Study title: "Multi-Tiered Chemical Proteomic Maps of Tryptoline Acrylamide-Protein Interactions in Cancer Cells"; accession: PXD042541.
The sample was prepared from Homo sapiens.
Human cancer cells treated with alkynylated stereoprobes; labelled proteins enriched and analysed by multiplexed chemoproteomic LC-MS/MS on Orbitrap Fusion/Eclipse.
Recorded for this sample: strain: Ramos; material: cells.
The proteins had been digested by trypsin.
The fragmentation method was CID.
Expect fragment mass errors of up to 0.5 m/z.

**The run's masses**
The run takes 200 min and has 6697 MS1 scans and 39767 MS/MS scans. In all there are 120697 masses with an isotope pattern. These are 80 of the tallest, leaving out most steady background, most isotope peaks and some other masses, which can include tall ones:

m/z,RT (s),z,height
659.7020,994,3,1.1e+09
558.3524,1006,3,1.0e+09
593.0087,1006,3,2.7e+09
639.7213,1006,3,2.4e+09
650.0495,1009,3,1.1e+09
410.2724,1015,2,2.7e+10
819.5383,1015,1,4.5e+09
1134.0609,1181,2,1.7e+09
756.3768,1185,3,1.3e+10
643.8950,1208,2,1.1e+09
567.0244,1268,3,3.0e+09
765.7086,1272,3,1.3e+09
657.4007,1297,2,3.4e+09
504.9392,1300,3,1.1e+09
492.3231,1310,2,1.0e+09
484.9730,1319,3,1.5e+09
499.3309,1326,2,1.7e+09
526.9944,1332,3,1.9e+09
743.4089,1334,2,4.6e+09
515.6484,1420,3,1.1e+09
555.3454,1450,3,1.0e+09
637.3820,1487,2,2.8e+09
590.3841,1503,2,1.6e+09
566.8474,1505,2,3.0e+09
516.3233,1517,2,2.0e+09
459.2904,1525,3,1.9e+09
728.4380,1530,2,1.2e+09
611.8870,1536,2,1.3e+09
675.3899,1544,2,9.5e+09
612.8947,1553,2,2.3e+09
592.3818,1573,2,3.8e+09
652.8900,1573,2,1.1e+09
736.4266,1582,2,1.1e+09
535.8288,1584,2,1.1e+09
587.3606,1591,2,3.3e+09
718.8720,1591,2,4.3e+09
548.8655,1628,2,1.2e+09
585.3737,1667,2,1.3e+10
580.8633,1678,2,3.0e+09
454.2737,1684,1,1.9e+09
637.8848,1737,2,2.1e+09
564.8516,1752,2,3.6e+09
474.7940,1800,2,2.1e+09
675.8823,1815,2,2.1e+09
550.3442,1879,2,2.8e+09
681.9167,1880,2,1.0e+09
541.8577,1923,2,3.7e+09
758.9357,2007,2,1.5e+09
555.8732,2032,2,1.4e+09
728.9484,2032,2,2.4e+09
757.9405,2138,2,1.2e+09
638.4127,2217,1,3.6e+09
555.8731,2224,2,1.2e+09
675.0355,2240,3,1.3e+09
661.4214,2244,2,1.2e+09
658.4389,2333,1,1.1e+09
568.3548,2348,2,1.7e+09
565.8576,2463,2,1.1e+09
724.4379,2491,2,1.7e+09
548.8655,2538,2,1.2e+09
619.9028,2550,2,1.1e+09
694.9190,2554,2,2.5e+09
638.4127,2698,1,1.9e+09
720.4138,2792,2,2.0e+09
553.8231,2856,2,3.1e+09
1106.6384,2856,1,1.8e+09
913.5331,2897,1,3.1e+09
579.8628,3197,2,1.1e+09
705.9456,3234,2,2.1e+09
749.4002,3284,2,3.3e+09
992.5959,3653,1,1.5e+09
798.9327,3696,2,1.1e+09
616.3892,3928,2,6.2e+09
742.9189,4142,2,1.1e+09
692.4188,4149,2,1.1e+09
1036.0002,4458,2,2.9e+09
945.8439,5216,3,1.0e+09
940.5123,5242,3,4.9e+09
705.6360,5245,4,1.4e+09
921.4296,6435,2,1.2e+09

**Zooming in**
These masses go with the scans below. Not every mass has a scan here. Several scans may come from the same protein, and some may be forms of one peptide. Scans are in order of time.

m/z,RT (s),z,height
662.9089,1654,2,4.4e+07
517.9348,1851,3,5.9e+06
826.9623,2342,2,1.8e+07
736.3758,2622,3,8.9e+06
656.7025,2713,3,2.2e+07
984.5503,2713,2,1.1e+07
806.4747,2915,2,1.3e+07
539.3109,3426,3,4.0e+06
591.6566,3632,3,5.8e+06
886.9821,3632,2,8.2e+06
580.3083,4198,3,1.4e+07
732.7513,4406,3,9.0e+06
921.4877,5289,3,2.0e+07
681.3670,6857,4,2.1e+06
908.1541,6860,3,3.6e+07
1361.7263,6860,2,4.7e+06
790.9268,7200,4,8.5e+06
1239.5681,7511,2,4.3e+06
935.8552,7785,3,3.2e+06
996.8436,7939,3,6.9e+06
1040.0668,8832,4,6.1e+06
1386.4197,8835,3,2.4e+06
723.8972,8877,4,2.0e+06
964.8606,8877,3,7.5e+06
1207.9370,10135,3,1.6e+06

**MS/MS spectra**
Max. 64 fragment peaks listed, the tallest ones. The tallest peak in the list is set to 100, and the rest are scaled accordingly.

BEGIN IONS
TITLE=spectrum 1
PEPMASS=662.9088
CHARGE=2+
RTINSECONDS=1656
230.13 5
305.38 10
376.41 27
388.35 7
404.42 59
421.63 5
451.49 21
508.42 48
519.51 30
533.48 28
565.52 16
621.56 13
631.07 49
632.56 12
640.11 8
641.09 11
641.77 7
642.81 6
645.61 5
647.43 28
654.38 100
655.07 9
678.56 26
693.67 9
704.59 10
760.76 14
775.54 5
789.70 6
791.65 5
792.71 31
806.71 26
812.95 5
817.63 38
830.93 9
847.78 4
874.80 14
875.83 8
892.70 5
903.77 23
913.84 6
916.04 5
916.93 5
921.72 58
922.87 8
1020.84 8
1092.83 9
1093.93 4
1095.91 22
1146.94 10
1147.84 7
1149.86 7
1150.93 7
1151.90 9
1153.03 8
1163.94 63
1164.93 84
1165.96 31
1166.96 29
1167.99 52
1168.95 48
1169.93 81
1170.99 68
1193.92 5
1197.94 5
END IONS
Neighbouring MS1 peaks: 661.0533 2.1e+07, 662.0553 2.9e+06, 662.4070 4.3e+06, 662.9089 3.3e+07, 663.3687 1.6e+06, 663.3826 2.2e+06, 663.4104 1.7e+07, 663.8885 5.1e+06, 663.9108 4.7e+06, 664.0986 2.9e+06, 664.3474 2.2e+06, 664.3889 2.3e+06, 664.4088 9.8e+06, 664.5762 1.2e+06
Labelled peaks: 451.49 y1 +K(+304.21), 508.42 y2 +G, 621.56 y3 +L, 678.56 y4 +G, 792.71 y5 +N, 921.72 y6 +E, 404.42 b1 +(+304.21)-V, 533.48 b2 +E, 647.43 b3 +N, 704.59 b4 +G, 817.63 b5 +L, 775.54 y5-NH3, 376.41 a1, 789.70 a5, 654.38 p-H2O^2+, 922.87 y6 isotope
Peptide: (+304.21)-VENGLGK(+304.21) 99%

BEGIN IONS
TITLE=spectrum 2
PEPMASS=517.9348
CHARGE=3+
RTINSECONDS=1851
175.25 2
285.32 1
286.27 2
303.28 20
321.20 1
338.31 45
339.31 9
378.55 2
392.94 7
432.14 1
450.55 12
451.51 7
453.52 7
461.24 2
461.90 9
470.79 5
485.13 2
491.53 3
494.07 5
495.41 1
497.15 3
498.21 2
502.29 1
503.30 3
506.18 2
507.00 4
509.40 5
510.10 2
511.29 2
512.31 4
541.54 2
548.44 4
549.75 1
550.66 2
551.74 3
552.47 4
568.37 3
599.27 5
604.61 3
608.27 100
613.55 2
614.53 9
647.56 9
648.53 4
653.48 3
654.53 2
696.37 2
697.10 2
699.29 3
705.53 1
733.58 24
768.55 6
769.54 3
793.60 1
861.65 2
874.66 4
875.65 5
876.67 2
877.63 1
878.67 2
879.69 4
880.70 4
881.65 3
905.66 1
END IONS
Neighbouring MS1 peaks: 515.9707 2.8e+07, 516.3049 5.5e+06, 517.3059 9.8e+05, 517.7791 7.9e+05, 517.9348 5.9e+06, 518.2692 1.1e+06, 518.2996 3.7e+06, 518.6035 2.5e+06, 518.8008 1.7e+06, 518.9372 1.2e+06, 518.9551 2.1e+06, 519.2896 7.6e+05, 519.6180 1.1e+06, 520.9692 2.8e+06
Labelled peaks: 338.31 y2 +YR, 653.48 y5 +SID, 768.55 y6 +D, 647.56 b3 +(+304.21)-GWV, 392.94 b4^2+ +H, 450.55 b5^2+ +D, 608.27 b8^2+ +SID, 648.53 b3 isotope, 654.53 y5 isotope, 769.54 y6 isotope
Peptide: (+304.21)-GWVHDSIDYR 99%

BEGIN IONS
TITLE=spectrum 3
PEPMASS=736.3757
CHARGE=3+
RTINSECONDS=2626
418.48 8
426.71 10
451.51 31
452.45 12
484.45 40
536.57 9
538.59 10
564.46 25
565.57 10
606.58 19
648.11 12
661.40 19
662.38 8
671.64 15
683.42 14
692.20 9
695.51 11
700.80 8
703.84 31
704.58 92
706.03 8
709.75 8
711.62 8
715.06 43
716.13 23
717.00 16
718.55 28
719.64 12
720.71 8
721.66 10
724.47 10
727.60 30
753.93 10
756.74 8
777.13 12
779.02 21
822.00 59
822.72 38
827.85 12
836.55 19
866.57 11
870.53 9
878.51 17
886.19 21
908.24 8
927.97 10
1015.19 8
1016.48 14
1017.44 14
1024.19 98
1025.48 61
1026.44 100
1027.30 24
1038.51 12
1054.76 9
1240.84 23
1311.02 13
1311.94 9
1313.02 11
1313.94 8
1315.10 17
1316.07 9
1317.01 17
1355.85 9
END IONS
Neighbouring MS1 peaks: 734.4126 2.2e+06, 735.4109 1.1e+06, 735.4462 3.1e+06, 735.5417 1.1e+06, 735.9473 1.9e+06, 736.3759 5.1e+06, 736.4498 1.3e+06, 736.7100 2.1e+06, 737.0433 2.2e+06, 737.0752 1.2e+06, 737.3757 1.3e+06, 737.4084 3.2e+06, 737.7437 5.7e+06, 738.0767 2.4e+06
Labelled peaks: 866.57 y7, 426.71 b2^2+ +(+304.21)-K(+304.21)D, 484.45 b3^2+ +D, 1054.76 b4 +S, 671.64 b6^2+ +TW, 836.55 b9^2+ +NSE, 886.19 b10^2+ +V
Peptide: (+304.21)-K(+304.21)DDSTWNSEVMMR 95%

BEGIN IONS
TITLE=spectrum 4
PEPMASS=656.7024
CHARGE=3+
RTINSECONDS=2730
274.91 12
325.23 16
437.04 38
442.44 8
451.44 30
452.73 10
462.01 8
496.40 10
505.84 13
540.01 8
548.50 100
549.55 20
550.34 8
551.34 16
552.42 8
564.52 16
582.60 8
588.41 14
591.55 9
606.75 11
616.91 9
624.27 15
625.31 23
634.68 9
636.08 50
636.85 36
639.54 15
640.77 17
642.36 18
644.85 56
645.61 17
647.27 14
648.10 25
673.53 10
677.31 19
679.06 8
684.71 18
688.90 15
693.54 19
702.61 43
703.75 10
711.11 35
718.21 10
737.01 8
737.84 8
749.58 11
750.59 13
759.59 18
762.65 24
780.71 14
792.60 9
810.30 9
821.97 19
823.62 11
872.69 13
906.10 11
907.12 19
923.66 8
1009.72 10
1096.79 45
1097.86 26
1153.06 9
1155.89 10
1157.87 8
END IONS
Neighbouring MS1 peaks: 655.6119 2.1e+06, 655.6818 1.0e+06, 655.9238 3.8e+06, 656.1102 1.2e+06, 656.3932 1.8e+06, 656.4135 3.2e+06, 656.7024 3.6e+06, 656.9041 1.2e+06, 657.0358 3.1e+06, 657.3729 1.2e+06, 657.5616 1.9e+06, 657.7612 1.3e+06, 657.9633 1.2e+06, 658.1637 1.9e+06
Labelled peaks: 451.44 y1 +K(+304.21), 548.50 y2 +P, 274.91 y2^2+, 872.69 y5 +PLN, 437.04 y5^2+, 624.27 y9^2+, 462.01 b6^2+, 1009.72 b7 +S, 1096.79 b8 +S, 711.11 b11^2+ +PLN, 759.59 b12^2+ +P, 540.01 b8-H2O^2+, 644.85 b10-H2O^2+, 750.59 b12-H2O^2+, 549.55 y2 isotope, 1097.86 b8 isotope
Peptide: (+304.21)-TDNSSLSSPLNPK(+304.21) 90%

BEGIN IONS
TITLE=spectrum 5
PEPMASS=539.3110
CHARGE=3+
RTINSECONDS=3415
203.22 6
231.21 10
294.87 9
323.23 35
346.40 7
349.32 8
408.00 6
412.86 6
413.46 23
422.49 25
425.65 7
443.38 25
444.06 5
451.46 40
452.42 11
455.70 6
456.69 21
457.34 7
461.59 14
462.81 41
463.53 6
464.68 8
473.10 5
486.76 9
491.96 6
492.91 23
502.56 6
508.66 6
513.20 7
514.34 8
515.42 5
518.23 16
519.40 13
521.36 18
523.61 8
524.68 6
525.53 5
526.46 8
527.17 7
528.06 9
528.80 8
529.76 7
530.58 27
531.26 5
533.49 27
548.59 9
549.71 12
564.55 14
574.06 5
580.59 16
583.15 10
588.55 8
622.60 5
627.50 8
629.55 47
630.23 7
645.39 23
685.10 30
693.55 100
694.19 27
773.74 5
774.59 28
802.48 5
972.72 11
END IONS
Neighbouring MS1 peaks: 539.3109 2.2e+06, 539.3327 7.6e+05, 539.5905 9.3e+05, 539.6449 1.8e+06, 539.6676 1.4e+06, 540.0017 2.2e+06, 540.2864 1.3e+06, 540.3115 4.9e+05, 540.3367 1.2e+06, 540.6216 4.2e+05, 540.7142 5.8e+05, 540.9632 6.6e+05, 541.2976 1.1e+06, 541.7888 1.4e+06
Labelled peaks: 451.46 y1 +K(+304.21), 588.55 y2 +H, 294.87 y2^2+, 408.00 y4^2+ +LL, 443.38 y5^2+ +A, 492.91 y6^2+ +V, 549.71 y7^2+ +L, 629.55 y8^2+ +C(+57.02), 693.55 y9^2+ +Q, 462.81 y9^3+, 231.21 b2 +TE, 802.48 b7, 203.22 a2, 533.49 p-H2O^3+, 452.42 y1 isotope
Peptide: TEQC(+57.02)LVALLHK(+304.21) 99%

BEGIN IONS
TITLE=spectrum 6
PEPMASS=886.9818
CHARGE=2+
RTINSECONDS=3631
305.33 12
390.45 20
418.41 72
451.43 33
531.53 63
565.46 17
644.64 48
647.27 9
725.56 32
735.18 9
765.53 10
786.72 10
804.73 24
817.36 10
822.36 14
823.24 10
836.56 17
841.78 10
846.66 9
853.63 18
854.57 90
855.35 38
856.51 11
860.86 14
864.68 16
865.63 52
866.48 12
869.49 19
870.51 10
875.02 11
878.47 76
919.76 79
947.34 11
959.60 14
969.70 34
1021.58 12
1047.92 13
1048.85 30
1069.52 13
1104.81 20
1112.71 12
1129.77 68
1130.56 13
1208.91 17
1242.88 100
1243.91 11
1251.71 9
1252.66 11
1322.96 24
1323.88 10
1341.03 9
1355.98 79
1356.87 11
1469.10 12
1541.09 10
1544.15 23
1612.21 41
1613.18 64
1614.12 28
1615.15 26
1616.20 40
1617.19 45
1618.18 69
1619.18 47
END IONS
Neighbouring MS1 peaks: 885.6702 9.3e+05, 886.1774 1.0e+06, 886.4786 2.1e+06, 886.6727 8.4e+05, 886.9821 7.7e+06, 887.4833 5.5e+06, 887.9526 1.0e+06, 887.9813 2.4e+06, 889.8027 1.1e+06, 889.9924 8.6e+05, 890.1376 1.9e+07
Labelled peaks: 451.43 y1 +K(+304.21), 725.56 y3 +C(+57.02)N, 854.57 y4 +E, 969.70 y5 +D, 1129.77 y6 +C(+57.02), 1242.88 y7 +L, 1355.98 y8 +I, 418.41 b1 +(+304.21)-L, 531.53 b2 +I, 644.64 b3 +L, 804.73 b4 +C(+57.02), 919.76 b5 +D, 1048.85 b6 +E, 1208.91 b7 +C(+57.02), 1322.96 b8 +N, 836.56 y4-H2O, 1112.71 y6-NH3, 786.72 b4-H2O, 390.45 a1, 565.46 y2 or y6^2+, 878.47 p-H2O^2+, 1243.91 y7 isotope, 1323.88 b8 isotope, 1356.87 y8 isotope
Peptide: (+304.21)-LILC(+57.02)DEC(+57.02)NK(+304.21) 99%

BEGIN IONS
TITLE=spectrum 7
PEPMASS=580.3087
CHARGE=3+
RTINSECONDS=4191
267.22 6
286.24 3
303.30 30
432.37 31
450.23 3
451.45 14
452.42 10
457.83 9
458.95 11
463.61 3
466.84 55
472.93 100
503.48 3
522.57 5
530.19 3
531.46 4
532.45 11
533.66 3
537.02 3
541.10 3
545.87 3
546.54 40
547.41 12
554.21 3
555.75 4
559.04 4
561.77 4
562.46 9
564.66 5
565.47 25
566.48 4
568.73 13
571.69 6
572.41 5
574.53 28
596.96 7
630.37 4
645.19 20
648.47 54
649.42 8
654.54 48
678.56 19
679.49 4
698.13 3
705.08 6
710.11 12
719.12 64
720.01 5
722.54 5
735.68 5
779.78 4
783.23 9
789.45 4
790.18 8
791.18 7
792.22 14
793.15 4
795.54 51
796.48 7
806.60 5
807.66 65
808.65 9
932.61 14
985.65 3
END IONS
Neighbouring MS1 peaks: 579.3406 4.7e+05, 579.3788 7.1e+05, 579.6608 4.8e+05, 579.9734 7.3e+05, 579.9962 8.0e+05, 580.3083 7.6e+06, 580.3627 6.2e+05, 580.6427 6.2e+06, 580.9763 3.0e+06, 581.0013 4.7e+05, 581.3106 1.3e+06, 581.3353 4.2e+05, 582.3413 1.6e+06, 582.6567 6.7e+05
Labelled peaks: 303.30 y2 +QR, 432.37 y3 +E, 547.41 y4 +D, 648.47 y5 +T, 795.54 y6 +F, 932.61 y7 +H, 466.84 y7^2+, 531.46 y8^2+ +E, 565.47 b2 +(+304.21)-FL, 678.56 b3 +L, 807.66 b4 +E, 472.93 b5^2+ +H, 546.54 b6^2+ +F, 596.96 b7^2+ +T, 654.54 b8^2+ +D, 719.12 b9^2+ +E, 783.23 b10^2+ +Q, 457.83 y7-H2O^2+, 710.11 b9-H2O^2+, 574.53 p-H2O^3+, 566.48 b2 isotope, 649.42 y5 isotope, 679.49 b3 isotope, 796.48 y6 isotope, 808.65 b4 isotope
Peptide: (+304.21)-FLLEHFTDEQR 99%

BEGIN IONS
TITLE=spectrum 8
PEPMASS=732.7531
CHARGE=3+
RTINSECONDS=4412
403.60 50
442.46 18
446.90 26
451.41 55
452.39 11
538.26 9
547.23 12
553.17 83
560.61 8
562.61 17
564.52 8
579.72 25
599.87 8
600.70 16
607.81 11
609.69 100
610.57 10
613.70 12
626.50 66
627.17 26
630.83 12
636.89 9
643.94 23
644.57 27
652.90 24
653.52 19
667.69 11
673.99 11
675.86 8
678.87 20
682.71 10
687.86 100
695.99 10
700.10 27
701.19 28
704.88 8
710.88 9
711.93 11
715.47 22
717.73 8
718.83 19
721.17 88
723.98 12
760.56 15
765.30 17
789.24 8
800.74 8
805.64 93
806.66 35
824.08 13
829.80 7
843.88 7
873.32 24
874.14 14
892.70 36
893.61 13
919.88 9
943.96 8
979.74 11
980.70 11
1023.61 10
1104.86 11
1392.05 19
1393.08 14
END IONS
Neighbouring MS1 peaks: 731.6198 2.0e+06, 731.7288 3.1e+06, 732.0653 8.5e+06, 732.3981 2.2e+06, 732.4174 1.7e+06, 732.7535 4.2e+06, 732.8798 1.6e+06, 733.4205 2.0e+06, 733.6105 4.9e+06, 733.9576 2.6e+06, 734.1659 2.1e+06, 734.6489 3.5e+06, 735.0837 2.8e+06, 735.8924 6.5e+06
Labelled peaks: 451.41 y1 +K(+304.21), 579.72 y2 +Q, 805.64 y4 +PE, 403.60 y4^2+, 892.70 y5 +S, 446.90 y5^2+, 979.74 y6 +S, 547.23 y7^2+ +L, 675.86 y9^2+ +QE, 560.61 b3 +(+304.21)-GVV, 760.56 b5 +SL, 1104.86 b8 +SQE, 553.17 b8^2+, 609.69 b9^2+ +L, 652.90 b10^2+ +S, 1392.05 b11 +S, 562.61 y2-NH3, 829.80 b6-H2O, 600.70 b9-H2O^2+, 687.86 b11-H2O^2+, 800.74 b13-H2O^2+, 452.39 y1 isotope, 806.66 y4 isotope, 893.61 y5 isotope, 1393.08 b11 isotope
Peptide: (+304.21)-GVVSLSQELSSPEQK(+304.21) 99%

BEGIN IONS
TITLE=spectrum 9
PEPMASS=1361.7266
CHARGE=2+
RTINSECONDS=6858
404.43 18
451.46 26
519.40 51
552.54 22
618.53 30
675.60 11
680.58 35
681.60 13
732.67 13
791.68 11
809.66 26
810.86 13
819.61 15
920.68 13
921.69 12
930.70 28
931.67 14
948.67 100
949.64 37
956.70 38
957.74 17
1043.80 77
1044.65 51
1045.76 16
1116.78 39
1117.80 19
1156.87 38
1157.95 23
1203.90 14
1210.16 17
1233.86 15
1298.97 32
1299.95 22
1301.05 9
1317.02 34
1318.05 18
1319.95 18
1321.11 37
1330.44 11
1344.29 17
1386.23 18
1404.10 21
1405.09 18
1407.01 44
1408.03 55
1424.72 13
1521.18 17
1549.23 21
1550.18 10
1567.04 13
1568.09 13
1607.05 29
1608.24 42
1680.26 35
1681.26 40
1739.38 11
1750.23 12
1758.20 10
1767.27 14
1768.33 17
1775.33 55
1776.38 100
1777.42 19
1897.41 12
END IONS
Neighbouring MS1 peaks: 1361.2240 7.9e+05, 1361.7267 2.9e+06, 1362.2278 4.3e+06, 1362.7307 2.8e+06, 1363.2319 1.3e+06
Labelled peaks: 451.46 y1 +K(+304.21), 552.54 y2 +T, 680.58 y4 +GA, 809.66 y5 +E, 956.70 y6 +F, 1043.80 y7 +S, 1156.87 y8 +L, 1319.95 y9 +Y, 1407.01 y10 +S, 1607.05 y12 +SL, 1775.33 y14 +PA, 404.43 b1 +(+304.21)-V, 519.40 b2 +D, 618.53 b3 +V, 675.60 b4 +G, 732.67 b5 +G, 819.61 b6 +S, 948.67 b7 +E, 1045.76 b8 +P, 1116.78 b9 +A, 1203.90 b10 +S, 1317.02 b11 +L, 1567.04 b13 +SY, 1758.20 y14-NH3, 930.70 b7-H2O, 920.68 a7, 791.68 a6 or y5-H2O, 681.60 y4 isotope, 931.67 b7-H2O isotope, 949.64 b7 isotope, 957.74 y6 isotope, 1044.65 y7 isotope, 1117.80 b9 isotope, 1157.95 y8 isotope, 1318.05 b11 isotope, 1568.09 b13 isotope
Peptide: (+304.21)-VDVGGSEPASLSYLSFEGATK(+304.21) 99%

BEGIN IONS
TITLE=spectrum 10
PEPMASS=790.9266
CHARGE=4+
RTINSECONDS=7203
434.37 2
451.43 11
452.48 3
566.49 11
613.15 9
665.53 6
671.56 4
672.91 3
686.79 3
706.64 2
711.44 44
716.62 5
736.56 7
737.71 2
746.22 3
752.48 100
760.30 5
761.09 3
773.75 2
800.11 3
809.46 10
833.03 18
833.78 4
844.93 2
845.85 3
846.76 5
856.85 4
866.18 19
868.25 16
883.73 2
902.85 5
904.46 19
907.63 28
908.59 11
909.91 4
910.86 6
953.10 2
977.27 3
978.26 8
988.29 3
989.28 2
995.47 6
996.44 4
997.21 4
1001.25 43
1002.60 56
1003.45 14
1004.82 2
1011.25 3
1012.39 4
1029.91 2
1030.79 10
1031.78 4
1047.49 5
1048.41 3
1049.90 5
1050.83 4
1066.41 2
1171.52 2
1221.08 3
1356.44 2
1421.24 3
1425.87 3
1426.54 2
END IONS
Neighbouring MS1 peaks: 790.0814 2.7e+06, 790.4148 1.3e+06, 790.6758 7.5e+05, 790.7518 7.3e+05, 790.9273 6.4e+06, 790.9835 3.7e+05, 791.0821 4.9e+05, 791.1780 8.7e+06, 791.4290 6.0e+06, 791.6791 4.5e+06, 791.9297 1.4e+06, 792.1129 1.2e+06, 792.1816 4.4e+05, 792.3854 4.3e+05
Labelled peaks: 451.43 y1 +K(+304.21), 566.49 y2 +D, 665.53 y3 +V, 736.56 y4 +A, 883.73 y5 +F, 1030.79 y6 +F, 910.86 y10^2+, 752.48 y13^3+ +YRD, 907.63 b5, 671.56 b8^2+ +YRD, 711.44 b12^3+, 809.46 b14^3+ +FF, 833.03 b15^3+ +A, 866.18 b16^3+ +V, 452.48 y1 isotope, 737.71 y4 isotope, 908.59 b5 isotope, 1031.78 y6 isotope
Peptide: (+304.21)-EVMQDYRDELK(+304.21)DFFAVDK(+304.21) 99%

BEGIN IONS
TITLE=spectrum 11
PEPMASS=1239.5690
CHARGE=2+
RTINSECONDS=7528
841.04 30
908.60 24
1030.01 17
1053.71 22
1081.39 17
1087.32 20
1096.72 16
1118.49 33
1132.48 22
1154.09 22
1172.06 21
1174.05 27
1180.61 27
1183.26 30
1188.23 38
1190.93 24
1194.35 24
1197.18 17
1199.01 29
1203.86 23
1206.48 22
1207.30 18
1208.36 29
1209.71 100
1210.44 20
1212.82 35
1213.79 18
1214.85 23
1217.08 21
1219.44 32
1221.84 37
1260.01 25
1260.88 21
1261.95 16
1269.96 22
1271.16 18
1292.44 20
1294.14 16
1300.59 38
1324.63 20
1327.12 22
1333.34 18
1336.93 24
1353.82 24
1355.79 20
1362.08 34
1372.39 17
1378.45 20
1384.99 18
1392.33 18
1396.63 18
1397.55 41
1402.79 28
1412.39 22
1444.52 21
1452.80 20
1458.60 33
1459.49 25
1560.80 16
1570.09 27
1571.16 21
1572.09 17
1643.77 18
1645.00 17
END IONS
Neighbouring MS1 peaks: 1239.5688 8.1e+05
Labelled peaks: -
Peptide: none found

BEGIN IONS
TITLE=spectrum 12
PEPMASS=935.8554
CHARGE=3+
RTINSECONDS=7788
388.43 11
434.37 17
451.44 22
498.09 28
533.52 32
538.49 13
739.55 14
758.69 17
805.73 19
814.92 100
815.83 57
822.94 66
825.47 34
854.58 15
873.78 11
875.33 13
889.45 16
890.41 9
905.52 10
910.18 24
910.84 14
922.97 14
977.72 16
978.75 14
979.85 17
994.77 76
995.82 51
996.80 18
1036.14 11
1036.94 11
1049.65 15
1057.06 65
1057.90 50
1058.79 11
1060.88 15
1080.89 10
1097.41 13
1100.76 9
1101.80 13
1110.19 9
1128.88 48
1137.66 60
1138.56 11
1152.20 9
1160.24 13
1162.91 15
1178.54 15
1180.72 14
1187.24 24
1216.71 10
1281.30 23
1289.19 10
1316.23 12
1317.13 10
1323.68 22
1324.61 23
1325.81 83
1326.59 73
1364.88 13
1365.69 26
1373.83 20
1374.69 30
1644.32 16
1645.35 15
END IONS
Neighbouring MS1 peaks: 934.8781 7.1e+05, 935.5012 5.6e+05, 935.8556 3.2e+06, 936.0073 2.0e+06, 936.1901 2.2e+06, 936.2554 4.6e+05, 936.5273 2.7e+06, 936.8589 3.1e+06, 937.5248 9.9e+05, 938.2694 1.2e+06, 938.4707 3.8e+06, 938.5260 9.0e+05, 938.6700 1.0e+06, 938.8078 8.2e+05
Labelled peaks: 1644.32 y12, 822.94 y12^2+, 434.37 b1 +(+304.21)-E, 533.52 b2 +V, 758.69 b4 +PQ, 1049.65 b6 +MC(+57.02), 1162.91 b7 +I, 875.33 b10^2+ +PGK(+304.21), 1060.88 b13^2+ +IEE, 1110.19 b14^2+ +V, 922.97 b11-H2O^2+, 1645.35 y12 isotope
Peptide: (+304.21)-EVPQMC(+57.02)IPGK(+304.21)IEEVVLEAR 99%

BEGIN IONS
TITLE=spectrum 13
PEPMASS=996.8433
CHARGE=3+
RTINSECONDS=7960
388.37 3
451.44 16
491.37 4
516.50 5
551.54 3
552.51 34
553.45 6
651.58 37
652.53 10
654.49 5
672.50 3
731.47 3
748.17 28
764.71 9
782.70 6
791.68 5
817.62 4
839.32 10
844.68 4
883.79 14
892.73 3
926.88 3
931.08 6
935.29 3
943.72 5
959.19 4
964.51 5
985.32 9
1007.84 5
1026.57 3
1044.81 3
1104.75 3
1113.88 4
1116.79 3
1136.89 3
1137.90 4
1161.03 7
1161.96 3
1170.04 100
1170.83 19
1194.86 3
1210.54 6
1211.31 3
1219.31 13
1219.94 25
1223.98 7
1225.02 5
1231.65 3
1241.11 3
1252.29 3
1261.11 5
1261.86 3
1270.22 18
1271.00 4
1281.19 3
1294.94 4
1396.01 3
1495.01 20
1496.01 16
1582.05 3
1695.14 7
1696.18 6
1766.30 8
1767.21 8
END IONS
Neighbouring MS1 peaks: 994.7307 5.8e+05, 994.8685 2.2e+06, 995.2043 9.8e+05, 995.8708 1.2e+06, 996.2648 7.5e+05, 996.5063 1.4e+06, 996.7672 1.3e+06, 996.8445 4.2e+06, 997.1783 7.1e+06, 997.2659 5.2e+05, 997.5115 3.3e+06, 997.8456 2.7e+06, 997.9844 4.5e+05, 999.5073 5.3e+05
Labelled peaks: 451.44 y1 +K(+304.21), 552.51 y2 +T, 651.58 y3 +V, 764.71 y4 +I, 892.73 y5 +Q, 1007.84 y6 +D, 1136.89 y7 +E, 1223.98 y8 +S, 1294.94 y9 +A, 1495.01 y11 +SL, 748.17 y11^2+, 491.37 b1 +(+304.21)-W, 654.49 b2 +Y, 817.62 b3 +Y, 964.51 b4 +F, 1194.86 b6 +DD, 1582.05 b10, 791.68 b10^2+, 1695.14 b11 +L, 883.79 b12^2+ +A, 1170.04 b17^2+, 1219.31 b18^2+ +V, 782.70 b10-H2O^2+, 839.32 b11-H2O^2+, 553.45 y2 isotope, 652.53 y3 isotope, 1225.02 y8 isotope, 1496.01 y11 isotope, 1696.18 b11 isotope
Peptide: (+304.21)-WYYFDDSNVSLASEDQIVTK(+304.21) 99%

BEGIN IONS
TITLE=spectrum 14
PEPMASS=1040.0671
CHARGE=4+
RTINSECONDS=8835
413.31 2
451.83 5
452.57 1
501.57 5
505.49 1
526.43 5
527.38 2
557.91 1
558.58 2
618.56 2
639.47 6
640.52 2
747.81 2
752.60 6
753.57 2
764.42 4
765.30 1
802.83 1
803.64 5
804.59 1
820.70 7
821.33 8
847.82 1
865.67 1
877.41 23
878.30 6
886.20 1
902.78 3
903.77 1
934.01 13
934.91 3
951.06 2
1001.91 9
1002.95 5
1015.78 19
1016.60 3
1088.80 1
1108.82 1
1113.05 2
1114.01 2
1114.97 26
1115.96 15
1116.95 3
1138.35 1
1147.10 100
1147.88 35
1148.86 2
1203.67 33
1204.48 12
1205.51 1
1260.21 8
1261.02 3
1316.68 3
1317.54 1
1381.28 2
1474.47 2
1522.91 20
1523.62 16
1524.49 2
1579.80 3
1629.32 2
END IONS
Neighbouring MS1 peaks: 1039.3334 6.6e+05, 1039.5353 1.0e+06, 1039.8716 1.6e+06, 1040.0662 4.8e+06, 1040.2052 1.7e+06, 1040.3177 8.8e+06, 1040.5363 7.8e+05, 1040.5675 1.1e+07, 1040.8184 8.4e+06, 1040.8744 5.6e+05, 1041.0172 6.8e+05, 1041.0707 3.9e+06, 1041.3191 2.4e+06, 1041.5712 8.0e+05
Labelled peaks: 1316.68 y25^2+, 803.64 b5, 902.78 b6 +V, 1001.91 b7 +V, 1114.97 b8 +L, 877.41 b14^2+, 934.01 b15^2+ +L, 752.60 y7-H2O, 804.59 b5 isotope, 903.77 b6 isotope, 1002.95 b7 isotope, 1115.96 b8 isotope
Peptide: (+304.21)-TVLGQVVLPGEELLLPEQEDAEGPGGAVERPLSLNAR 90%

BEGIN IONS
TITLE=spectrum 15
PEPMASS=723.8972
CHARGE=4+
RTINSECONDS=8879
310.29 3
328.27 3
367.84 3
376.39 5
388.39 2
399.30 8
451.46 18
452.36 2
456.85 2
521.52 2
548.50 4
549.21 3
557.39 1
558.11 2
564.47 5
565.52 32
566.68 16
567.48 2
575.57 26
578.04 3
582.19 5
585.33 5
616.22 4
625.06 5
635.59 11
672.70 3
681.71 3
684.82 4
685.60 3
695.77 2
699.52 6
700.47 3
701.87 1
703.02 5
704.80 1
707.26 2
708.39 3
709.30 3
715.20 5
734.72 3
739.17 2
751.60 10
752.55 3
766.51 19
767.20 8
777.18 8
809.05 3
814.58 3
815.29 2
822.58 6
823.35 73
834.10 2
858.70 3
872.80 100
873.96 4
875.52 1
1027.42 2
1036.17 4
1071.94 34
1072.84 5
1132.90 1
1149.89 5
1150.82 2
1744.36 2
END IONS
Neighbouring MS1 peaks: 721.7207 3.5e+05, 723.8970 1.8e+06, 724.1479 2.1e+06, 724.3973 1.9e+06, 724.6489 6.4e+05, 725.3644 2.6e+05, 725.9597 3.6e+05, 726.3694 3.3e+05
Labelled peaks: 451.46 y1 +K(+304.21), 565.52 y2 +N, 751.60 y3 +W, 376.39 y3^2+, 822.58 y4 +A, 1149.89 y7 +PTE, 575.57 y7^2+, 625.06 y8^2+ +V, 681.71 y9^2+ +L, 399.30 b4^2+, 578.04 b7^2+ +DEL, 635.59 b8^2+ +D, 766.51 b10^2+ +YV, 823.35 b11^2+ +L, 872.80 b12^2+ +V, 1036.17 b15^2+ +PTE, 1071.94 b16^2+ +A, 548.50 y2-NH3, 672.70 y9-H2O^2+, 452.36 y1 isotope, 752.55 y3 isotope, 1150.82 y7 isotope
Peptide: (+304.21)-EHLIDELDYVLVPTEAWNK(+304.21) 99%

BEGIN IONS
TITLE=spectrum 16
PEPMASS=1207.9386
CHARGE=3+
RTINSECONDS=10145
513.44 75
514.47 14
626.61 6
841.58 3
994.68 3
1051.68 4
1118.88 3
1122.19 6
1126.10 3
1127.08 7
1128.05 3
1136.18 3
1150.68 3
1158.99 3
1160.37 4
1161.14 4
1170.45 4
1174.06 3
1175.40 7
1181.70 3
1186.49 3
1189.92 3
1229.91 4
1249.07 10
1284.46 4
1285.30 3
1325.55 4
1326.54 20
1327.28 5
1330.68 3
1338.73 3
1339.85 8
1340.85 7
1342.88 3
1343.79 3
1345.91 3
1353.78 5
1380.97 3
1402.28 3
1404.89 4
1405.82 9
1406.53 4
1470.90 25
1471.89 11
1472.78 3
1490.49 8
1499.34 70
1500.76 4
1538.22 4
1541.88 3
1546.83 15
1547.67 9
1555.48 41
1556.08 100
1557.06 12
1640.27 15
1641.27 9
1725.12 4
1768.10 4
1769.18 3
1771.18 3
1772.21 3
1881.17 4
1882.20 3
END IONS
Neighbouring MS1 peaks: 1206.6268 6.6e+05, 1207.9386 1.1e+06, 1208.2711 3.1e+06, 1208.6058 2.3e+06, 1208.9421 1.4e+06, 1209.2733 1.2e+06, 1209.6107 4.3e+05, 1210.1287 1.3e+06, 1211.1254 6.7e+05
Labelled peaks: 513.44 y4, 626.61 y5 +I, 994.68 b6, 1339.85 b9 +SEE, 1470.90 b10 +M, 1768.10 b13 +PSL, 1881.17 b14 +L, 1249.07 b20^2+, 1284.46 b21^2+ +A, 1555.48 b26^2+, 514.47 y4 isotope, 1340.85 b9 isotope, 1471.89 b10 isotope, 1769.18 b13 isotope, 1882.20 b14 isotope
Peptide: (+304.21)-MNAEEDSEEMPSLLTSTVQVASDNLIPQIR 90%

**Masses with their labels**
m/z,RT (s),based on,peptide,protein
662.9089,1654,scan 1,(+304.21)-VENGLGK(+304.21),BAZ1B
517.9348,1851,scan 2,(+304.21)-GWVHDSIDYR,BAZ1B
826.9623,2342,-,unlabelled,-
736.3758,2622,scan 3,(+304.21)-K(+304.21)DDSTWNSEVMMR,SP110
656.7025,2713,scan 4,(+304.21)-TDNSSLSSPLNPK(+304.21),BAZ1B
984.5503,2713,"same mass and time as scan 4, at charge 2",(+304.21)-TDNSSLSSPLNPK(+304.21),BAZ1B
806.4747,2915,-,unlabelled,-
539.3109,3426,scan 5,TEQC(+57.02)LVALLHK(+304.21),BAZ1B
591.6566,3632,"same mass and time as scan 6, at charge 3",(+304.21)-LILC(+57.02)DEC(+57.02)NK(+304.21),BAZ1B
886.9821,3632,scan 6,(+304.21)-LILC(+57.02)DEC(+57.02)NK(+304.21),BAZ1B
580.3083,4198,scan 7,(+304.21)-FLLEHFTDEQR,NCAPD3
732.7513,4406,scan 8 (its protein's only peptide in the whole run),(+304.21)-GVVSLSQELSSPEQK(+304.21),AP4M1 (rests on one peptide)
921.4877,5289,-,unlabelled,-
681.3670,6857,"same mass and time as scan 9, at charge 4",(+304.21)-VDVGGSEPASLSYLSFEGATK(+304.21),EXOSC3
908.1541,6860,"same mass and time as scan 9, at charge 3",(+304.21)-VDVGGSEPASLSYLSFEGATK(+304.21),EXOSC3
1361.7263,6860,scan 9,(+304.21)-VDVGGSEPASLSYLSFEGATK(+304.21),EXOSC3
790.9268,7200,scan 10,(+304.21)-EVMQDYRDELK(+304.21)DFFAVDK(+304.21),NCAPD3
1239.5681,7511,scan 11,unlabelled,-
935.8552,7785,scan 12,(+304.21)-EVPQMC(+57.02)IPGK(+304.21)IEEVVLEAR,AGL
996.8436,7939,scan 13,(+304.21)-WYYFDDSNVSLASEDQIVTK(+304.21),USP4
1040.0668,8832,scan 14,(+304.21)-TVLGQVVLPGEELLLPEQEDAEGPGGAVERPLSLNAR,EXOSC3
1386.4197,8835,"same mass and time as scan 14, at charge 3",(+304.21)-TVLGQVVLPGEELLLPEQEDAEGPGGAVERPLSLNAR,EXOSC3
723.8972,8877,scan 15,(+304.21)-EHLIDELDYVLVPTEAWNK(+304.21),USP4
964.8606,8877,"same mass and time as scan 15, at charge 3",(+304.21)-EHLIDELDYVLVPTEAWNK(+304.21),USP4
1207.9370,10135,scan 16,(+304.21)-MNAEEDSEEMPSLLTSTVQVASDNLIPQIR,SP110

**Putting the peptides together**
- Scans 1, 2, 4, 5 and 6: 5 peptides of Tyrosine-protein kinase BAZ1B (BAZ1B, Q9UIG0). These scans cover residues 323-335, 811-817, 927-936, 1199-1207 and 1432-1442 of its 1483 residues.
- Scans 3 and 16: 2 peptides of Sp110 nuclear body protein (SP110, Q9HB58). These scans cover residues 204-233 and 399-411 of its 689 residues.
- Scans 7 and 10: 2 peptides of Condensin-2 complex subunit D3 (NCAPD3, P42695). These scans cover residues 1102-1112 and 1229-1246 of its 1498 residues.
- Scans 9 and 14: 2 peptides of Exosome complex component RRP40 (EXOSC3, Q9NQT5). These scans cover residues 22-58 and 131-151 of its 275 residues.
- Scans 13 and 15: 2 peptides of Ubiquitin carboxyl-terminal hydrolase 4 (USP4, Q13107). These scans cover residues 85-103 and 894-913 of its 963 residues.